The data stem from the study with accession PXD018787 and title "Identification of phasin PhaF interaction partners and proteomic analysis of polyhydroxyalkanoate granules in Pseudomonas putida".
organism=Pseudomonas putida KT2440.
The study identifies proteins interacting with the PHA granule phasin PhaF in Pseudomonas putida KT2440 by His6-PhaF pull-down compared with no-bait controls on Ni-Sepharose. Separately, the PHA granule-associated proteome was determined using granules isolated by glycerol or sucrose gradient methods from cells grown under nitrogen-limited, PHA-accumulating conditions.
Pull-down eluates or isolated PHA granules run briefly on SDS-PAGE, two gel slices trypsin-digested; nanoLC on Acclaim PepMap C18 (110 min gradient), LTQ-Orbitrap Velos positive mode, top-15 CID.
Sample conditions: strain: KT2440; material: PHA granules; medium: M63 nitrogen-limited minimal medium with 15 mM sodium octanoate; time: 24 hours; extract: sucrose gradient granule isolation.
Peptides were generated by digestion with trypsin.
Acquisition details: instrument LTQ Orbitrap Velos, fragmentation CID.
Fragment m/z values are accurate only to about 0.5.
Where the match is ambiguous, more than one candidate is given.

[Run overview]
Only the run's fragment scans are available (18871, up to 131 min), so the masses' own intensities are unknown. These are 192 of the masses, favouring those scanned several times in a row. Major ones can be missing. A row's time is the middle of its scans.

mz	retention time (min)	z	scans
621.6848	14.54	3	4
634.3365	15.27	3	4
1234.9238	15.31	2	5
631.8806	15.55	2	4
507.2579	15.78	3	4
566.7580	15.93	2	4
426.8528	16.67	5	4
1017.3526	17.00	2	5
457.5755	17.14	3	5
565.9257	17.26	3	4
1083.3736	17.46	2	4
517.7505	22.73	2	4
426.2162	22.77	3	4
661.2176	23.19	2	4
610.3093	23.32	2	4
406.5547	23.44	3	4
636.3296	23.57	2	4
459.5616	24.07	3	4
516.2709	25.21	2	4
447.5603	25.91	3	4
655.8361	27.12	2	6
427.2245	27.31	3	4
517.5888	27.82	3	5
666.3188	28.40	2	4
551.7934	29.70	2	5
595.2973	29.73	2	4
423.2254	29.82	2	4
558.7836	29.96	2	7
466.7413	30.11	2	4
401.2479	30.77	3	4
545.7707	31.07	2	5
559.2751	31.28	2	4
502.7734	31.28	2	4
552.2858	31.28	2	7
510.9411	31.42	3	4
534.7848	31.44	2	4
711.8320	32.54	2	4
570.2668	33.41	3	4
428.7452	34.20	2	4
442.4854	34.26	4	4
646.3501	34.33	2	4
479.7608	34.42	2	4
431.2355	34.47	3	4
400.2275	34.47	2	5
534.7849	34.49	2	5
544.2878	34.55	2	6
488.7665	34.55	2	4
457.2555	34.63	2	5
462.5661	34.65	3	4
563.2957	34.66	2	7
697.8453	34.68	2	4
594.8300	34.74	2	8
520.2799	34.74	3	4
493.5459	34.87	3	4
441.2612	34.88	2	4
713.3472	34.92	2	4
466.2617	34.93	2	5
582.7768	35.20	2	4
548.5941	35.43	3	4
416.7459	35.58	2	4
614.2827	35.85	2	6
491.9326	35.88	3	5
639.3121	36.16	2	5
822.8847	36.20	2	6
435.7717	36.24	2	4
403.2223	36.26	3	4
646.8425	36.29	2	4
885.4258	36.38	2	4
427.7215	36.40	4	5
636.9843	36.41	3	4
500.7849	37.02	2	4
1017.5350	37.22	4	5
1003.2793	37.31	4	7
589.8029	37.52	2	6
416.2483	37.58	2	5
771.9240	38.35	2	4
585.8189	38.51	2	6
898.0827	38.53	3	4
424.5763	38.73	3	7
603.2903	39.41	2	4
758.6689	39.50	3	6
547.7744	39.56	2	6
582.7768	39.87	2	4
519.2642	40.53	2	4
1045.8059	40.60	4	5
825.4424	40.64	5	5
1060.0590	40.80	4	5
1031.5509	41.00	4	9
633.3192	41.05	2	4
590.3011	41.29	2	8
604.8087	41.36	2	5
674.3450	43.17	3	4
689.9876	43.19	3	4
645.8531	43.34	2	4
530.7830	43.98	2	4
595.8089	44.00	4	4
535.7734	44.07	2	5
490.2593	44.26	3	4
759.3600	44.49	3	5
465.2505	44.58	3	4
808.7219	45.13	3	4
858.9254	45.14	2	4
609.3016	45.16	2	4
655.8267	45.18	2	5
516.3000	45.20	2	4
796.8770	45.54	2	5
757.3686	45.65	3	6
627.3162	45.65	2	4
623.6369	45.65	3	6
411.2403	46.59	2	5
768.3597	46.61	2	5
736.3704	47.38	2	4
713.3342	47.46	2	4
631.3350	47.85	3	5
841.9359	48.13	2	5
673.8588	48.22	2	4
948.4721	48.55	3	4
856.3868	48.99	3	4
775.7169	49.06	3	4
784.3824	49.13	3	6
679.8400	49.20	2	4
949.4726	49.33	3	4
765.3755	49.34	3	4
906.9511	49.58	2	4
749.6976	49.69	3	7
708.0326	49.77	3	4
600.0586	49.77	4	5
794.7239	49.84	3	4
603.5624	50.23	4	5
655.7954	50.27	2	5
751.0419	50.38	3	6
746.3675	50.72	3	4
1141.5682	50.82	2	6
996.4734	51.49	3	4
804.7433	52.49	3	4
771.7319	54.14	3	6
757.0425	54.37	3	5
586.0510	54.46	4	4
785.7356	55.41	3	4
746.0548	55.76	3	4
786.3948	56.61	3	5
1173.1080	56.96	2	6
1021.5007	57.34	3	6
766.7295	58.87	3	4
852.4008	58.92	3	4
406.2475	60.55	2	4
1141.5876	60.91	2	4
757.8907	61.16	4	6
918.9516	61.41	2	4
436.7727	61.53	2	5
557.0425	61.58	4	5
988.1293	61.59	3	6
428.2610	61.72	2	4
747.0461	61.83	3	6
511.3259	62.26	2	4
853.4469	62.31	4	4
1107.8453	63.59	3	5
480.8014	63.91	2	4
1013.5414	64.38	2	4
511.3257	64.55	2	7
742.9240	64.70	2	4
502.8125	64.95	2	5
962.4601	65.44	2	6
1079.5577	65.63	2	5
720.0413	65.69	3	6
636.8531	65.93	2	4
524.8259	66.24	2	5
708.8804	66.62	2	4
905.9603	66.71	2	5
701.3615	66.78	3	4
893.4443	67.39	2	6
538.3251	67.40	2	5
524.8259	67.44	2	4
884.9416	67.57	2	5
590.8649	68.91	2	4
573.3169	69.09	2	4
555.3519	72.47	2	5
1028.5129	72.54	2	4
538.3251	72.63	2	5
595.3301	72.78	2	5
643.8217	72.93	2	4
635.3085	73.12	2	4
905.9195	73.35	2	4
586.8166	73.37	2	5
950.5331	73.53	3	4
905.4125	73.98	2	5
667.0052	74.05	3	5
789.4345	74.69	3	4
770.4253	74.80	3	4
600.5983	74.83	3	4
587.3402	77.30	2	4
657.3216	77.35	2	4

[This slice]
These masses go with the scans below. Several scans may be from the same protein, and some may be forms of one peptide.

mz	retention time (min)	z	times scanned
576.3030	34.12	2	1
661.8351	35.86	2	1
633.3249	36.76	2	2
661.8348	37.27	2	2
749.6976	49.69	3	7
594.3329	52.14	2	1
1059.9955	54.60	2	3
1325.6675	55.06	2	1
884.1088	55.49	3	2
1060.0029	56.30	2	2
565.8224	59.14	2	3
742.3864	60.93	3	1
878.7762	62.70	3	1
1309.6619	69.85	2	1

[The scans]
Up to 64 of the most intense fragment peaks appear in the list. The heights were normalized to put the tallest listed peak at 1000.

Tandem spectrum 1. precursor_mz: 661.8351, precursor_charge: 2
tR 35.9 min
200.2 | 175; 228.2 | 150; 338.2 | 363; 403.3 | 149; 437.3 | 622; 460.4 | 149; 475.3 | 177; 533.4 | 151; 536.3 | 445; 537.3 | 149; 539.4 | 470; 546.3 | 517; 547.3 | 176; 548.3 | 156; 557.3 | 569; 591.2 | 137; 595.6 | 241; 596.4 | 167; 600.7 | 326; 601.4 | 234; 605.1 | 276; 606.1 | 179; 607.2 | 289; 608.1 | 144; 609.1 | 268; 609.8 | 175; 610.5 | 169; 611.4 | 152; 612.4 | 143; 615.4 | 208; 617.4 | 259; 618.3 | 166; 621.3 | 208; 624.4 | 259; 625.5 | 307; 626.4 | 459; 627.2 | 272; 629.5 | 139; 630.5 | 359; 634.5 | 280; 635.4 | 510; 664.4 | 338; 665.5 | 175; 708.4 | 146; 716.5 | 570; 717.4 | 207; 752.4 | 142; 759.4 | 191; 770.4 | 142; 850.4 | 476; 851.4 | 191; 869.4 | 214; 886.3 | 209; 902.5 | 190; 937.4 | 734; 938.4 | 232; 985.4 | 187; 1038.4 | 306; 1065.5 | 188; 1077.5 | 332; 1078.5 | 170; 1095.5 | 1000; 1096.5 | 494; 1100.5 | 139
Ion assignments: y2 (338.2); y3 (437.3); y4 (536.3); y5 (607.2); y6 (664.4); y7 (850.4); y8 (937.4); y9 (1038.4); y10 (1095.5); y11^2 (605.1); b2 (228.2); b7 (716.5); b9 (886.3); b10 (985.4); b8-NH3 (770.4); b9-NH3 (869.4); a2 (200.2); y4 M+1 (537.3); y5 M+1 (608.1); y6 M+1 (665.5); b7 M+1 (717.4); y7 M+1 (851.4); y8 M+1 (938.4); y10 M+1 (1096.5)
Call: NLGTSE[+57.0215]GAVVYR
Estimated confidence: 90%
Not ruled out: nothing close
Source protein: Poly(3-hydroxyalkanoate) polymerase 1 (phaA, Q88D25)

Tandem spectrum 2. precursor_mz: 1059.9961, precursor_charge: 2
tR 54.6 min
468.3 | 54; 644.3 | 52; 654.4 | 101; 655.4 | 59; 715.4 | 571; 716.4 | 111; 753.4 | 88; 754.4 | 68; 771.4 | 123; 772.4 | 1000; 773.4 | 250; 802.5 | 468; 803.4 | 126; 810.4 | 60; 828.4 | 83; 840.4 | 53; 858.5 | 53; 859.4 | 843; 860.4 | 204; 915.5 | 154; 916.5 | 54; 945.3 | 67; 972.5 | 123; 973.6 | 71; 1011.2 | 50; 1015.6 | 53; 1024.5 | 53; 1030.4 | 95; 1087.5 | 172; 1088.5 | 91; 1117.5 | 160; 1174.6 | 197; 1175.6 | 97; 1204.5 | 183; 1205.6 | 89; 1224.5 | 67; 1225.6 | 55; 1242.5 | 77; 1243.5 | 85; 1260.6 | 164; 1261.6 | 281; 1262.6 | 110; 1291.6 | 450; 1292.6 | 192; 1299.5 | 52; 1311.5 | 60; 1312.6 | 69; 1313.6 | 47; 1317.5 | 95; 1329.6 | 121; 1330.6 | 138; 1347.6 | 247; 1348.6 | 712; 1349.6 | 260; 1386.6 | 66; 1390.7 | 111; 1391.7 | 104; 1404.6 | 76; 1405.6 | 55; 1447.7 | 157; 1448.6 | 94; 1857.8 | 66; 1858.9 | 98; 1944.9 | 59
Ion assignments: y6 (715.4); y7 (802.5); y8 (915.5); y9 (1087.5); y10 (1174.6); y11 (1261.6); y12 (1348.6); y13 (1447.7); b6 (771.4); b7 (858.5); b10 (1204.5); b11 (1317.5); b12 (1404.6); b16 (1857.8); b17 (1944.9); y12-H2O (1330.6); y16-H2O (1858.9); b4-H2O (468.3); b5-H2O (654.4); b6-H2O (753.4); b7-H2O (840.4); b9-NH3 (1015.6); b11-H2O (1299.5); b12-H2O (1386.6); a5 (644.3); y6 M+1 (716.4); y7 M+1 (803.4); y8 M+1 (916.5); y9 M+1 (1088.5); y10 M+1 (1175.6); b10 M+1 (1205.6); y11 M+1 (1262.6); y12 M+1 (1349.6); b12 M+1 (1405.6); y13 M+1 (1448.6)
Call: ELQDWVSSSD[+57.0215]LSPQDISR
Estimated confidence: 45%
Not ruled out: ELQDWVSSSDLSPQD[+57.0215]ISR - 30%
Localization is not certain.
Source protein: Poly(3-hydroxyalkanoate) polymerase 1 (phaA, Q88D25), if the peptide is right

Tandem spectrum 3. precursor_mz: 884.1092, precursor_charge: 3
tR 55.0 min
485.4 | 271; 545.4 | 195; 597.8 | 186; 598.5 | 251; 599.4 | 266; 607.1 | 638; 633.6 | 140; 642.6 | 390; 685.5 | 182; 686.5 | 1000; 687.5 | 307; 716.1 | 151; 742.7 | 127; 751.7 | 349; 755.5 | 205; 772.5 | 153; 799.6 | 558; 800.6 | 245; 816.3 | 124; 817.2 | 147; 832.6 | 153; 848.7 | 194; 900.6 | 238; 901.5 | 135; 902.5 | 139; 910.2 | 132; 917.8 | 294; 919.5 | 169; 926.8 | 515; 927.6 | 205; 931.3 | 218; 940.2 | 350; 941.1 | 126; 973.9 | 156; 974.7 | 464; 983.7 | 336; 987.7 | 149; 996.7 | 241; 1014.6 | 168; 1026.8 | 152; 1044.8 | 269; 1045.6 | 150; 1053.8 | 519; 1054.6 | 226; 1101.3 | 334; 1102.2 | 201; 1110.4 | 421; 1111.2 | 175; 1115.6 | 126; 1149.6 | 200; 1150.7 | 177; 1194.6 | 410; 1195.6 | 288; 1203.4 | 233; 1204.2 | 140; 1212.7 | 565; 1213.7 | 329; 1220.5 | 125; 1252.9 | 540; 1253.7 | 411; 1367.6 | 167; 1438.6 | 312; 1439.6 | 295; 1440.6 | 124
Ion assignments: y5 (485.4); y6 (599.4); y7 (686.5); y8 (799.6); y9 (900.6); y10 (1014.6); y11 (1115.6); y12 (1212.7); y12^2 (607.1); y13^2 (642.6); y14^2 (716.1); y15^2 (751.7); y16^2 (816.3); y18^2 (940.2); y19^2 (996.7); y20^2 (1053.8); y21^2 (1110.4); b5 (545.4); b7 (772.5); b8 (919.5); b10 (1149.6); b11 (1220.5); b12 (1367.6); b13 (1438.6); b17^2 (926.8); b19^2 (1026.8); b23^2 (1203.4); b24^2 (1252.9); y19-H2O^2 (987.7); b8-NH3 (902.5); y7 M+1 (687.5); y8 M+1 (800.6); b10 M+1 (1150.7); y12 M+1 (1213.7); b13 M+1 (1439.6)
Call: GQFVINLM[+15.9949]TEAM[+15.9949]APTNTLSNPAAVK
Estimated confidence: 99%
Not ruled out: nothing close
Source protein: Poly(3-hydroxyalkanoate) polymerase 1 (phaA, Q88D25)

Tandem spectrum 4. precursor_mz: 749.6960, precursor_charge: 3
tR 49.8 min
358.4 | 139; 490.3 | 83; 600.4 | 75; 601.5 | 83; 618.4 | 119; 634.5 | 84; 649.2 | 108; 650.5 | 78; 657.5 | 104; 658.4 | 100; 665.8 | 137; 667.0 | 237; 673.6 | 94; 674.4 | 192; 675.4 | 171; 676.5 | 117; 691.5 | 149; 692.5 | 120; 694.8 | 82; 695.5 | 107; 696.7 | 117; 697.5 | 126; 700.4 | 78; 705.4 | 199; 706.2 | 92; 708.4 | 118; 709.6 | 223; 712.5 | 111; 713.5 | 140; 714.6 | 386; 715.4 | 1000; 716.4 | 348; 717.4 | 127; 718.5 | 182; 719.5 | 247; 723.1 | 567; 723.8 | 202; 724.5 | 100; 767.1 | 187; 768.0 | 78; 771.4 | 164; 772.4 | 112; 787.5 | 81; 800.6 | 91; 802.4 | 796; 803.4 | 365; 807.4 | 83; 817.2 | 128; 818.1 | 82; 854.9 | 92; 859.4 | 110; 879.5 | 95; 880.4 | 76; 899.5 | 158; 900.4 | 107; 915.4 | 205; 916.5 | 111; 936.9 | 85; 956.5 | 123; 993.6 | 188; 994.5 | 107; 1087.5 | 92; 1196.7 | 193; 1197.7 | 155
Ion assignments: nothing assigned
Call: not identified

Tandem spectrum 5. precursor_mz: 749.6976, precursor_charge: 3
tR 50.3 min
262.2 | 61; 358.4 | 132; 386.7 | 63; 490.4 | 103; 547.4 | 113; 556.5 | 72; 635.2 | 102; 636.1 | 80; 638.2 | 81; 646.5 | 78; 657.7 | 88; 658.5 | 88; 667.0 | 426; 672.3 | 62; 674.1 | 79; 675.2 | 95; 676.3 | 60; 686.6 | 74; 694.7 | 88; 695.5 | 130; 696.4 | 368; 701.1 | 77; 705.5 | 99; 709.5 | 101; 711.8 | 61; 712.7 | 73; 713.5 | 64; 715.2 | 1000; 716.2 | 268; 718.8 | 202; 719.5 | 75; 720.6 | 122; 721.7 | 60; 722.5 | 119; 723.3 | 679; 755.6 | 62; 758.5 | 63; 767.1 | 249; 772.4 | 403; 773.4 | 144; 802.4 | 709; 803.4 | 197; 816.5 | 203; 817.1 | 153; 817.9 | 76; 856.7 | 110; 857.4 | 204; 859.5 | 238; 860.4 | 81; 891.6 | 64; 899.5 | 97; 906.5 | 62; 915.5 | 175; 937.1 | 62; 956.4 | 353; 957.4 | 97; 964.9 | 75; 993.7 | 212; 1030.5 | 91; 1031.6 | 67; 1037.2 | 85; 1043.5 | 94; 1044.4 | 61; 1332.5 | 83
Ion assignments: y2 (262.2); y4 (490.4); y6 (715.2); y7 (802.4); y8 (915.5); y9 (1030.5); y12^2 (646.5); b6 (857.4); b7 (956.4); b8 (1043.5); b11 (1332.5); b11^2 (667.0); b12^2 (723.3); b13^2 (767.1); b16^2 (937.1); b17^2 (993.7); b18^2 (1037.2); b11-H2O^2 (657.7); y6 M+1 (716.2); y7 M+1 (803.4); b7 M+1 (957.4); b8 M+1 (1044.4)
Call: [+57.0215]-KELQDWVSSSDLSPQDISR
Estimated confidence: 20%
Not ruled out: KE[+57.0215]LQDWVSSSDLSPQDISR - 20%; K[+57.0215]ELQDWVSSSDLSPQDISR - 15%; KELQD[+57.0215]WVSSSDLSPQDISR - 15%
Localization is not certain.
Source protein: Poly(3-hydroxyalkanoate) polymerase 1 (phaA, Q88D25), if the peptide is right

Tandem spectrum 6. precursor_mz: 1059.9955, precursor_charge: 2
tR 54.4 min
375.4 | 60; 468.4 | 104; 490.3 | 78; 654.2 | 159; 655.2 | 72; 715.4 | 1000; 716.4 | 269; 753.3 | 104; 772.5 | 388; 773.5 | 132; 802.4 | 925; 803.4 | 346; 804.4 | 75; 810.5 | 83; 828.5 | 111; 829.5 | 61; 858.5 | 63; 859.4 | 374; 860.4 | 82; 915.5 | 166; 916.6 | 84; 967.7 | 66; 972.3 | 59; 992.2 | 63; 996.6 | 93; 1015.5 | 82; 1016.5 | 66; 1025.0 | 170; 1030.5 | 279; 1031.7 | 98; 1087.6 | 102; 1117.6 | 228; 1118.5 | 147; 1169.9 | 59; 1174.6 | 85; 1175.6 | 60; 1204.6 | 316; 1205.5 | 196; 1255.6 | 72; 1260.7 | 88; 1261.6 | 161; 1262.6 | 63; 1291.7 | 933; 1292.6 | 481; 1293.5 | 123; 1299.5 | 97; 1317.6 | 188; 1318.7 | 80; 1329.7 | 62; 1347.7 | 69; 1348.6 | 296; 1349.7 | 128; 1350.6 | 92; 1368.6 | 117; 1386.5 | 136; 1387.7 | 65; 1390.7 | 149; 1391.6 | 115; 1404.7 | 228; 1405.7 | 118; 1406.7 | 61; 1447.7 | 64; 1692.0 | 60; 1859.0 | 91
Ion assignments: y4 (490.3); y6 (715.4); y7 (802.4); y8 (915.5); y9 (1087.6); y10 (1174.6); y11 (1261.6); y12 (1348.6); y13 (1447.7); b7 (858.5); b10 (1204.6); b11 (1317.6); b12 (1404.7); b5-H2O (654.2); b6-H2O (753.3); b9-NH3 (1015.5); b11-H2O (1299.5); b12-H2O (1386.5); y6 M+1 (716.4); y7 M+1 (803.4); y8 M+1 (916.6); b9-NH3 M+1 (1016.5); y10 M+1 (1175.6); b10 M+1 (1205.5); y11 M+1 (1262.6); b11 M+1 (1318.7); y12 M+1 (1349.7); b12 M+1 (1405.7)
Call: ELQDWVSSSD[+57.0215]LSPQDISR
Estimated confidence: 50%
Not ruled out: nothing close
Source protein: Poly(3-hydroxyalkanoate) polymerase 1 (phaA, Q88D25), if the peptide is right

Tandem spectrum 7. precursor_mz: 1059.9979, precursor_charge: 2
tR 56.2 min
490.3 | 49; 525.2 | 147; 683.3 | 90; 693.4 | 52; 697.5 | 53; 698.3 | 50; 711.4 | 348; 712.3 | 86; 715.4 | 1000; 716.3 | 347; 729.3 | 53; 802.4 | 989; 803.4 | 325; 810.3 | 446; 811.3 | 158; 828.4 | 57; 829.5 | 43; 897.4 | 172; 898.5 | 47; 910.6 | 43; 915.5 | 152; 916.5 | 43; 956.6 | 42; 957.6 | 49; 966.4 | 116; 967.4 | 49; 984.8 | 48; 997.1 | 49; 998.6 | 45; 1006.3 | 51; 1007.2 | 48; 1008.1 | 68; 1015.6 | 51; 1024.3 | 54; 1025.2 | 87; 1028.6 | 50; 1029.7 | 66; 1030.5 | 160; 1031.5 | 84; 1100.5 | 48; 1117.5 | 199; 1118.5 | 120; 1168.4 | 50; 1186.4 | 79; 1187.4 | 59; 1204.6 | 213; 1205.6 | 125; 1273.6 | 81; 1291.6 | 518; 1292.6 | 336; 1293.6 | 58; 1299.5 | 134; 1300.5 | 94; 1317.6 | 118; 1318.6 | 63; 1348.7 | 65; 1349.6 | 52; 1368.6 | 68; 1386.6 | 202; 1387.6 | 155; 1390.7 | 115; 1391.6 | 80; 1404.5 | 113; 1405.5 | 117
Ion assignments: y4 (490.3); y6 (715.4); y7 (802.4); y9 (1030.5); y10 (1117.5); y11 (1204.6); y12 (1291.6); y13 (1390.7); y16^2 (910.6); b5 (729.3); b6 (828.4); b11 (1317.6); b12 (1404.5); y10-NH3 (1100.5); y12-H2O (1273.6); b4-H2O (525.2); b5-H2O (711.4); b6-H2O (810.3); b7-H2O (897.4); b11-H2O (1299.5); b12-H2O (1386.6); y8 or b7 (915.5); y6 M+1 (716.3); y7 M+1 (803.4); y9 M+1 (1031.5); y10 M+1 (1118.5); y11 M+1 (1205.6); y12 M+1 (1292.6); b11 M+1 (1318.6); y13 M+1 (1391.6); b12 M+1 (1405.5)
Call: E[+57.0215]LQDWVSSSDLSPQDISR
Estimated confidence: 55%
Not ruled out: ELQD[+57.0215]WVSSSDLSPQDISR - 20%; [+57.0215]-ELQDWVSSSDLSPQDISR - 10%
Localization is not certain.
Source protein: Poly(3-hydroxyalkanoate) polymerase 1 (phaA, Q88D25)

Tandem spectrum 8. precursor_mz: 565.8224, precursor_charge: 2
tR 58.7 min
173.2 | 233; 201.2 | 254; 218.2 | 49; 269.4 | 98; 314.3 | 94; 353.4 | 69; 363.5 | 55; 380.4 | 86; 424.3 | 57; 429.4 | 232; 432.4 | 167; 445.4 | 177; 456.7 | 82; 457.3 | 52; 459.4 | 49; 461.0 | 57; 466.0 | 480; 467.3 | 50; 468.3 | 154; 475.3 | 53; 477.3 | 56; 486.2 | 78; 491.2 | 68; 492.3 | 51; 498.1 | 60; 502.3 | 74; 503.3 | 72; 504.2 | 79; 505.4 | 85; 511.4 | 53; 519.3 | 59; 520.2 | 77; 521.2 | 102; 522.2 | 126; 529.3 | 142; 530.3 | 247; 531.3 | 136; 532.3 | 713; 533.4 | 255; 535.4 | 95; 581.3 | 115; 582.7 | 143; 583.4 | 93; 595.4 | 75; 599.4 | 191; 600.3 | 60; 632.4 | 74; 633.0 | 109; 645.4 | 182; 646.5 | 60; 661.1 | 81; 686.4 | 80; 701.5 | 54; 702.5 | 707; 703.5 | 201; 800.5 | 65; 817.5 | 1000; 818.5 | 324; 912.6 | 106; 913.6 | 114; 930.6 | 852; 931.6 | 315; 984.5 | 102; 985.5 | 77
Ion assignments: y2 (218.2); y4 (445.4); y5 (532.3); y6 (645.4); y7 (702.5); y8 (817.5); y9 (930.6); y9^2 (466.0); b2 (201.2); b3 (314.3); b4 (429.4); b5 (486.2); b6 (599.4); b7 (686.4); b9 (913.6); b10 (984.5); y9-H2O (912.6); b5-H2O (468.3); a2 (173.2); y5 M+1 (533.4); b6 M+1 (600.3); y6 M+1 (646.5); y7 M+1 (703.5); y8 M+1 (818.5); y9 M+1 (931.6); b10 M+1 (985.5)
Call: SLLDGLSNLAK
Estimated confidence: 99%
Not ruled out: nothing close
Source protein: Poly(3-hydroxyalkanoate) polymerase 1 (phaA, Q88D25)

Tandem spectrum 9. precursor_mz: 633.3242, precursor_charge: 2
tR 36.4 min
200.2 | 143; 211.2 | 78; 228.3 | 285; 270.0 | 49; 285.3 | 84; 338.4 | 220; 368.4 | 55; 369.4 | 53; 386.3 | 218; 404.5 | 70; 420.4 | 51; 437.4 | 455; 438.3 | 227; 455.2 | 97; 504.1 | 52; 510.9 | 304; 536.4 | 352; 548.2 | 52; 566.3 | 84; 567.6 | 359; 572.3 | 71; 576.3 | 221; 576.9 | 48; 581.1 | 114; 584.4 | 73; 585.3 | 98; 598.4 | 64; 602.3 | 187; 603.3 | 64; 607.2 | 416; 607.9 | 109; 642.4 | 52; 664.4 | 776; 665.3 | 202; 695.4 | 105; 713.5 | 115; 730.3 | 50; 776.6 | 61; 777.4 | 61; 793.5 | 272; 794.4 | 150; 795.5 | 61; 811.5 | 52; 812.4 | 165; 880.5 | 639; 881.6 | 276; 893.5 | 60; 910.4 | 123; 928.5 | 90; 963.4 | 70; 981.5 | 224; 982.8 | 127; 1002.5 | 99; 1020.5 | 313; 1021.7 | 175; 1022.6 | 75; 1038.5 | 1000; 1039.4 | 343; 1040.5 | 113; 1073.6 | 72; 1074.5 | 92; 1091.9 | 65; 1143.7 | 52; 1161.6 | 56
Compared with scan 1, the neutral mass is about 57.02 Da lighter. Shared peaks include that scan's b2, y2, y3, y4 and y6. Moved by the same mass: that scan's b10 to 928.5, y7 to 793.5, y8 to 880.5, y9 to 981.5, y10 to 1038.5.
Ion assignments: y2 (338.4); y3 (437.4); y4 (536.4); y6 (664.4); y7 (793.5); y8 (880.5); y9 (981.5); y10 (1038.5); y11^2 (576.3); b2 (228.3); b3 (285.3); b4 (386.3); b6 (602.3); b8 (730.3); b10 (928.5); y9-H2O (963.4); y10-H2O^2 (510.9); y11-H2O^2 (567.6); b2-NH3 (211.2); b4-H2O (368.4); b5-H2O (455.2); b6-H2O (584.4); b6-NH3 (585.3); b7-NH3 (642.4); b9-H2O (811.5); b9-NH3 (812.4); b11-H2O (1073.6); b11-NH3 (1074.5); a2 (200.2); b6 M+1 (603.3); y6 M+1 (665.3); y7 M+1 (794.4); y8 M+1 (881.6); y10 M+1 (1039.4)
Call: NLGTSEGAVVYR
Estimated confidence: 99%
Not ruled out: nothing close
Source protein: Poly(3-hydroxyalkanoate) polymerase 1 (phaA, Q88D25)

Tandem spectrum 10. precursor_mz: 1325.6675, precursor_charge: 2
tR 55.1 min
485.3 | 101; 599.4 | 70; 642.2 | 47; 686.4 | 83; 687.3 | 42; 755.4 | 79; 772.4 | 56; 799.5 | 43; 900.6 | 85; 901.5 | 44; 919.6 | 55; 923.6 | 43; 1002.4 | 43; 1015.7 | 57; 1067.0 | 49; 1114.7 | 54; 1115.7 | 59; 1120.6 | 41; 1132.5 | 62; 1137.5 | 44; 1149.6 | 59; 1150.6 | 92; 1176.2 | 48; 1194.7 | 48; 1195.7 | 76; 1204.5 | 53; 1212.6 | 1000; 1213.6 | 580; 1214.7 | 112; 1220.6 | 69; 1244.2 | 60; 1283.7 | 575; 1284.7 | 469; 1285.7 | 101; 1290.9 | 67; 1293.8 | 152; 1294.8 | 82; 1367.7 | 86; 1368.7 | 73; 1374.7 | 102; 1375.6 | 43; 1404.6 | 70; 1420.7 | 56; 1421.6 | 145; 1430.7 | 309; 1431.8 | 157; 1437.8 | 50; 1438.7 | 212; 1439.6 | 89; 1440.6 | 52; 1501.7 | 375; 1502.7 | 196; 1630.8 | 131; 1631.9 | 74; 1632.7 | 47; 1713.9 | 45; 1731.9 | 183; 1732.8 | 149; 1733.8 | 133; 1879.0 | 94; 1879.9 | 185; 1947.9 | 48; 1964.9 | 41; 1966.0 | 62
The same neutral mass as scan 3, at another charge and at about the same time. Recurring here: that scan's b13, y5, y6, y7, y8, y9, y11 and y12.
Ion assignments: y5 (485.3); y6 (599.4); y7 (686.4); y8 (799.5); y9 (900.6); y11 (1115.7); y12 (1212.6); y13 (1283.7); y14 (1430.7); y15 (1501.7); y16 (1630.8); y17 (1731.9); y18 (1879.0); b7 (772.4); b8 (919.6); b10 (1149.6); b11 (1220.6); b12 (1367.7); b13 (1438.7); b18 (1964.9); y12-H2O (1194.7); y12-NH3 (1195.7); y17-H2O (1713.9); y22-H2O^2 (1150.6); b7-NH3 (755.4); b9-H2O (1002.4); b10-NH3 (1132.5); b13-H2O (1420.7); b13-NH3 (1421.6); b18-NH3 (1947.9); y7 M+1 (687.3); y12 M+1 (1213.6); y13 M+1 (1284.7); b12 M+1 (1368.7); y14 M+1 (1431.8); b13 M+1 (1439.6); y15 M+1 (1502.7); y16 M+1 (1631.9); b18 M+1 (1966.0)
Call: GQFVINLM[+15.9949]TEAM[+15.9949]APTNTLSNPAAVK
Estimated confidence: 90%
Not ruled out: nothing close
Source protein: Poly(3-hydroxyalkanoate) polymerase 1 (phaA, Q88D25)

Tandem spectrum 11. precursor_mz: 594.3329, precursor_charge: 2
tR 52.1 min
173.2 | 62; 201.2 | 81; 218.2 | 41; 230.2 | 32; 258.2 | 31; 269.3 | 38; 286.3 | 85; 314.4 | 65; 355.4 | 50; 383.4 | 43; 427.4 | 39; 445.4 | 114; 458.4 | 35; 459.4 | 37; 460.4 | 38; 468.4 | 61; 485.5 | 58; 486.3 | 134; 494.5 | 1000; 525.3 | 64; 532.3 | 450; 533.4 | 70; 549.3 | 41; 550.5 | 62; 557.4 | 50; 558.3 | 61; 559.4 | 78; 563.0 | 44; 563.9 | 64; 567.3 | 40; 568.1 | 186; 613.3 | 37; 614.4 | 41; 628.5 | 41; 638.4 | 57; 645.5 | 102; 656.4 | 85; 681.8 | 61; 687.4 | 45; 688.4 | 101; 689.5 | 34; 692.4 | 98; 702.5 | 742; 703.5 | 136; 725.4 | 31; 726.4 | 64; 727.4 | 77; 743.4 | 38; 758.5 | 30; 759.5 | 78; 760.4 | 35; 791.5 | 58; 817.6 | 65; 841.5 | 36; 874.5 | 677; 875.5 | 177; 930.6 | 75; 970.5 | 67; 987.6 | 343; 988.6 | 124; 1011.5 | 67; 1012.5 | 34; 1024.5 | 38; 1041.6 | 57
Against scan 8, this peptide measures about 57.02 Da heavier. Shared peaks include that scan's b2, y2, y4, y5, y6 and y7. Shifted by that mass: scan 8's b4 to 486.3, b6 to 656.4, b7 to 743.4, b10 to 1041.6, y8 to 874.5.
Ion assignments: y2 (218.2); y4 (445.4); y5 (532.3); y6 (645.5); y7 (702.5); y8 (874.5); y9 (987.6); y9^2 (494.5); b2 (201.2); b4 (486.3); b6 (656.4); b7 (743.4); b10 (1041.6); y4-H2O (427.4); b4-H2O (468.4); b5-H2O (525.3); b6-H2O (638.4); b7-H2O (725.4); a2 (173.2); a3 (286.3); a4 (458.4); y5 M+1 (533.4); y7 M+1 (703.5); y8 M+1 (875.5); y9 M+1 (988.6)
Call: SLLD[+57.0215]GLSNLAK
Estimated confidence: 75%
Not ruled out: nothing close
Source protein: Poly(3-hydroxyalkanoate) polymerase 1 (phaA, Q88D25), if the peptide is right

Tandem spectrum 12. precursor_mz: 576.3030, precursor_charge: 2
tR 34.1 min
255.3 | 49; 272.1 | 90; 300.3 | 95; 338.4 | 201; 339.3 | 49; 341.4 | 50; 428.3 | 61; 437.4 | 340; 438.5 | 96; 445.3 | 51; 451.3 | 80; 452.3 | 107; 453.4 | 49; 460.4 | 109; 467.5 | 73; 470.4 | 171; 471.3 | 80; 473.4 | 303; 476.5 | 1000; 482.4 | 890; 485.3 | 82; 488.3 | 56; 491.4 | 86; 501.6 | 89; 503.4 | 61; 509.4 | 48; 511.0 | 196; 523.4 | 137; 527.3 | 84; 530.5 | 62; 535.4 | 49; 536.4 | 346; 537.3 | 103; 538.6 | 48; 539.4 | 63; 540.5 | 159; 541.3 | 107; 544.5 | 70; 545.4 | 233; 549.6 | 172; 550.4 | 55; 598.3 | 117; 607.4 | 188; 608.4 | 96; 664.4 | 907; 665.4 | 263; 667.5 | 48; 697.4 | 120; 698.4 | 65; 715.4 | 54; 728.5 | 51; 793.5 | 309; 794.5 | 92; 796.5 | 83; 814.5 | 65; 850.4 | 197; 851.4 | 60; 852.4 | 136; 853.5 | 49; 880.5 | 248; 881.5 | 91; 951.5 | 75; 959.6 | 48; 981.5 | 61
Compared with scan 9, this peptide measures about 114.04 Da lighter. Shared peaks include scan 9's y2, y3, y4, y6, y7, y8 and y9. Shifted by that mass: that scan's b4 to 272.1 (b3 here), b6 to 488.3 (b5 here), b10 to 814.5 (b9 here).
Ion assignments: y2 (338.4); y3 (437.4); y4 (536.4); y5 (607.4); y6 (664.4); y7 (793.5); y8 (880.5); y9 (981.5); y9^2 (491.4); b3 (272.1); b5 (488.3); b6 (545.4); b8 (715.4); b9 (814.5); y9-H2O^2 (482.4); b4-H2O (341.4); b5-H2O (470.4); b6-H2O (527.3); b7-H2O (598.3); b8-H2O (697.4); b9-H2O (796.5); b10-H2O (959.6); y3 M+1 (438.5); y4 M+1 (537.3); y5 M+1 (608.4); y6 M+1 (665.4); b8-H2O M+1 (698.4); y7 M+1 (794.5); y8 M+1 (881.5)
Call: LGTSEGAVVYR
Estimated confidence: 99%
Not ruled out: nothing close
Source protein: Poly(3-hydroxyalkanoate) polymerase 1 (phaA, Q88D25)

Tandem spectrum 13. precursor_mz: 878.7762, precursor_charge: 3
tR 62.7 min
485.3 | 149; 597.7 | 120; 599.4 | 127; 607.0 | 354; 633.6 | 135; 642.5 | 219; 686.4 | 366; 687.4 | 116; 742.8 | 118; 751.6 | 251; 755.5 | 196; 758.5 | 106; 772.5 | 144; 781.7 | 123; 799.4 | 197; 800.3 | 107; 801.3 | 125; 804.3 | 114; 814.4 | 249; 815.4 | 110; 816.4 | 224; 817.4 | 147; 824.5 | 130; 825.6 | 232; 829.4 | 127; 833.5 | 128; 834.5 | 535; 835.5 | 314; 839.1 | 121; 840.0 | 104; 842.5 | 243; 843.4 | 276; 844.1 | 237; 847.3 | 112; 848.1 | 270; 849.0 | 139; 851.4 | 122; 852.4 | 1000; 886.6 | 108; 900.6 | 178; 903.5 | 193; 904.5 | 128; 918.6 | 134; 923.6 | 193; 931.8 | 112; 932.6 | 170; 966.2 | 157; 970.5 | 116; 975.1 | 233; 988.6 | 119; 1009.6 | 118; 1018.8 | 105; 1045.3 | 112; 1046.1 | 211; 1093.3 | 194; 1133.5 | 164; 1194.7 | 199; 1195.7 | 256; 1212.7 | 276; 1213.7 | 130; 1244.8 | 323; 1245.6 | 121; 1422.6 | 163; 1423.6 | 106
Against scan 3, this peptide measures about 16.00 Da lighter. The peaks in common include scan 3's b7, y5, y6, y7, y8, y9, y12 and y12^2. Moved by the same mass, divided by the ion's charge: that scan's b8 to 903.5, b10 to 1133.5, b13 to 1422.6, b17^2 to 918.6, b19^2 to 1018.8.
Ion assignments: y5 (485.3); y6 (599.4); y7 (686.4); y8 (799.4); y9 (900.6); y12 (1212.7); y12^2 (607.0); y19^2 (988.6); b7 (772.5); b8 (903.5); b10 (1133.5); b13 (1422.6); b17^2 (918.6); b18^2 (975.1); b19^2 (1018.8); b24^2 (1244.8); b7-NH3 (755.5); y15^2 or b14-H2O^2 (751.6); y7 M+1 (687.4); y8 M+1 (800.3); b8 M+1 (904.5); y12 M+1 (1213.7); b13 M+1 (1423.6)
Call: GQFVINLMTEAM[+15.9949]APTNTLSNPAAVK
Estimated confidence: 98%
Not ruled out: nothing close
Source protein: Poly(3-hydroxyalkanoate) polymerase 1 (phaA, Q88D25)

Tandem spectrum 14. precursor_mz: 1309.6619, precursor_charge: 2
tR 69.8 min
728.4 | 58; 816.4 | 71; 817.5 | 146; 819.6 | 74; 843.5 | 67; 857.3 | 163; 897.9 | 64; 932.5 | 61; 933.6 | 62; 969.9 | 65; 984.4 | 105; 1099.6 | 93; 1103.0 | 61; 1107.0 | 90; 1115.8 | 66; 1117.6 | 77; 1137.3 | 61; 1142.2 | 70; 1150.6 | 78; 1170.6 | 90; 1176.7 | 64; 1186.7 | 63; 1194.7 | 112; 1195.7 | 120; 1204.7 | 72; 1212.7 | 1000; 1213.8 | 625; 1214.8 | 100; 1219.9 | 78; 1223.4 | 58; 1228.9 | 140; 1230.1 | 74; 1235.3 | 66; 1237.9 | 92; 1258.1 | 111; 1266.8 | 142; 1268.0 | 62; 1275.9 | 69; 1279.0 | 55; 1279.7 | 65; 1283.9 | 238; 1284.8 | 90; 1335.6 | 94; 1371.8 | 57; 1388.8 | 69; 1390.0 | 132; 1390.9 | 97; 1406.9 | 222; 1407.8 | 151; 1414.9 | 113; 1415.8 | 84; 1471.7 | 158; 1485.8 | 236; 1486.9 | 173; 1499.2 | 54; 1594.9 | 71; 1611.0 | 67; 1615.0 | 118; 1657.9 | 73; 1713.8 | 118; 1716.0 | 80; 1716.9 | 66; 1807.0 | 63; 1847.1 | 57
Relative to scan 3, this peptide measures about 32.00 Da lighter. Recurring here: that scan's y12. Shifted by that mass: that scan's b12 to 1335.6, b13 to 1406.9.
Ion assignments: y12 (1212.7); y13 (1283.9); y14 (1414.9); y16 (1615.0); y17 (1716.0); y18 (1847.1); b11 (1204.7); b12 (1335.6); b13 (1406.9); y12-H2O (1194.7); y12-NH3 (1195.7); y13-NH3 (1266.8); b11-H2O (1186.7); b13-H2O (1388.8); a11 (1176.7); y15 or b14-H2O (1485.8); y12 M+1 (1213.8); y13 M+1 (1284.8); b13 M+1 (1407.8); y14 M+1 (1415.8); y17 M+1 (1716.9)
Call: GQFVINLMTEAMAPTNTLSNPAAVK
Estimated confidence: 90%
Not ruled out: nothing close
Source protein: Poly(3-hydroxyalkanoate) polymerase 1 (phaA, Q88D25)

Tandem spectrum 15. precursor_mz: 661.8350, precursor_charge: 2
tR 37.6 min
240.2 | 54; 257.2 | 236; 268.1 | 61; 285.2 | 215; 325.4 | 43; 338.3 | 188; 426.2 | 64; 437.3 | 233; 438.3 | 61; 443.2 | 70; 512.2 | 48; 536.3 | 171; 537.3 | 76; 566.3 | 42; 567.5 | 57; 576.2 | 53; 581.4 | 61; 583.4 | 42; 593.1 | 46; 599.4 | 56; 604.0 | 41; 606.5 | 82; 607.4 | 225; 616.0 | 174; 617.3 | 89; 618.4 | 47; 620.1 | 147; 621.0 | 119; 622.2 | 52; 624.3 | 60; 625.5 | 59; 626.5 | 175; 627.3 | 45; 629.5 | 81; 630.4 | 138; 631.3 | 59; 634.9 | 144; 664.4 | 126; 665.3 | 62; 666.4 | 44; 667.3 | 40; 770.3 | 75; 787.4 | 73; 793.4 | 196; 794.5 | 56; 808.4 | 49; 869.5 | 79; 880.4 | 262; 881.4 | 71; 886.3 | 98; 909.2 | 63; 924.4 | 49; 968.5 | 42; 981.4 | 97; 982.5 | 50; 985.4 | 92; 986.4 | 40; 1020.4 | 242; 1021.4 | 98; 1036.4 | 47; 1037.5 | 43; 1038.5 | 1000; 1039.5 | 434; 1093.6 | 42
The same precursor as scan 1, but 2 min later. A modification may sit on another residue here, which would move the fragments between the two sites. Recurring here: that scan's b9, b10, y2, y3, y4, y5 and y6.
Ion assignments: y2 (338.3); y3 (437.3); y4 (536.3); y5 (607.4); y6 (664.4); y7 (793.4); y8 (880.4); y9 (981.4); y10 (1038.5); b2 (285.2); b4 (443.2); b8 (787.4); b9 (886.3); b10 (985.4); y10-H2O (1020.4); b2-NH3 (268.1); b4-NH3 (426.2); b5-H2O (512.2); b8-NH3 (770.3); b9-NH3 (869.5); b10-NH3 (968.5); a2 (257.2); y3 M+1 (438.3); y4 M+1 (537.3); y6 M+1 (665.3); y7 M+1 (794.5); y8 M+1 (881.4); y9 M+1 (982.5); b10 M+1 (986.4); y10-H2O M+1 (1021.4); y10 M+1 (1039.5)
Call: [+57.0215]-NLGTSEGAVVYR
Estimated confidence: 65%
Not ruled out: nothing close
Source protein: Poly(3-hydroxyalkanoate) polymerase 1 (phaA, Q88D25), if the peptide is right

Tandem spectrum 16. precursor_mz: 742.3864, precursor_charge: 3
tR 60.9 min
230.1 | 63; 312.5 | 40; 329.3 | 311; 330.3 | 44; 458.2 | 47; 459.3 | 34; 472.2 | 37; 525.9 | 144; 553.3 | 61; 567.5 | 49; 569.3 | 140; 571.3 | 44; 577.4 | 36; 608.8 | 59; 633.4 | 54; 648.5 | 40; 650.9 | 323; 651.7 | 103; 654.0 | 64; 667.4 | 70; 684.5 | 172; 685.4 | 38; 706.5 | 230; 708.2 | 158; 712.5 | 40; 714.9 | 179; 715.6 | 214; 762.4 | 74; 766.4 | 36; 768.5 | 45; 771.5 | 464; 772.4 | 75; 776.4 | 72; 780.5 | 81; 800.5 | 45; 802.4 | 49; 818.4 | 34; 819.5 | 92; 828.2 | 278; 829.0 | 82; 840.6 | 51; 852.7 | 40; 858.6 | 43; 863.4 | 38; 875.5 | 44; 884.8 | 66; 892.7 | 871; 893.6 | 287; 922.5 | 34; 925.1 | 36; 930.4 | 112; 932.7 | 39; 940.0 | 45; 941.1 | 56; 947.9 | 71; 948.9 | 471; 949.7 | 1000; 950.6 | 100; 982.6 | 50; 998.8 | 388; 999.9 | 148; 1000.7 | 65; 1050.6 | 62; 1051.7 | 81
Ion assignments: y7 (840.6); y9 (1050.6); y9^2 (525.9); y10^2 (569.3); y11^2 (650.9); y12^2 (714.9); y13^2 (771.5); y14^2 (828.2); y15^2 (892.7); y16^2 (948.9); y17^2 (998.8); b2 (230.1); b3 (329.3); b5 (571.3); b5-H2O (553.3); b6-NH3 (667.4); b7-NH3 (780.5); b6 or b12-H2O^2 (684.5)
Call: NDVLELIQYSPITEQVHAR
Estimated confidence: 99%
Not ruled out: nothing close
Source protein: Poly(3-hydroxyalkanoate) polymerase 1 (phaA, Q88D25)

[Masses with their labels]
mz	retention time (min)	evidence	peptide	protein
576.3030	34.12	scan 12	LGTSEGAVVYR	phaA
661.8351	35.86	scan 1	NLGTSE[+57.0215]GAVVYR	phaA
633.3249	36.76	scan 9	NLGTSEGAVVYR	phaA
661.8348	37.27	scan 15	[+57.0215]-NLGTSEGAVVYR (uncertain)	phaA, if the peptide is right
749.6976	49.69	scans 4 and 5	[+57.0215]-KELQDWVSSSDLSPQDISR (only a guess)	phaA, if the peptide is right
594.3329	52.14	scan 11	SLLD[+57.0215]GLSNLAK (uncertain)	phaA, if the peptide is right
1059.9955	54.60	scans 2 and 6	ELQDWVSSSD[+57.0215]LSPQDISR (uncertain)	phaA, if the peptide is right
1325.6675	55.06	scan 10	GQFVINLM[+15.9949]TEAM[+15.9949]APTNTLSNPAAVK	phaA
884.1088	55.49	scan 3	GQFVINLM[+15.9949]TEAM[+15.9949]APTNTLSNPAAVK	phaA
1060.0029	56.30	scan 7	E[+57.0215]LQDWVSSSDLSPQDISR (site uncertain)	phaA
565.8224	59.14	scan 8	SLLDGLSNLAK	phaA
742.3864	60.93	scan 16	NDVLELIQYSPITEQVHAR	phaA
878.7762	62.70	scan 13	GQFVINLMTEAM[+15.9949]APTNTLSNPAAVK	phaA
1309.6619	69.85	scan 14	GQFVINLMTEAMAPTNTLSNPAAVK	phaA

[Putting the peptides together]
- Scans 1, 3, 7, 8, 9, 10, 12, 13, 14 and 16: 6 peptides of Poly(3-hydroxyalkanoate) polymerase 1 (phaA, Q88D25). These scans cover residues 103-145, 154-164 and 186-216 of its 559 residues. Scans 2, 5, 6, 11 and 15 may belong here too.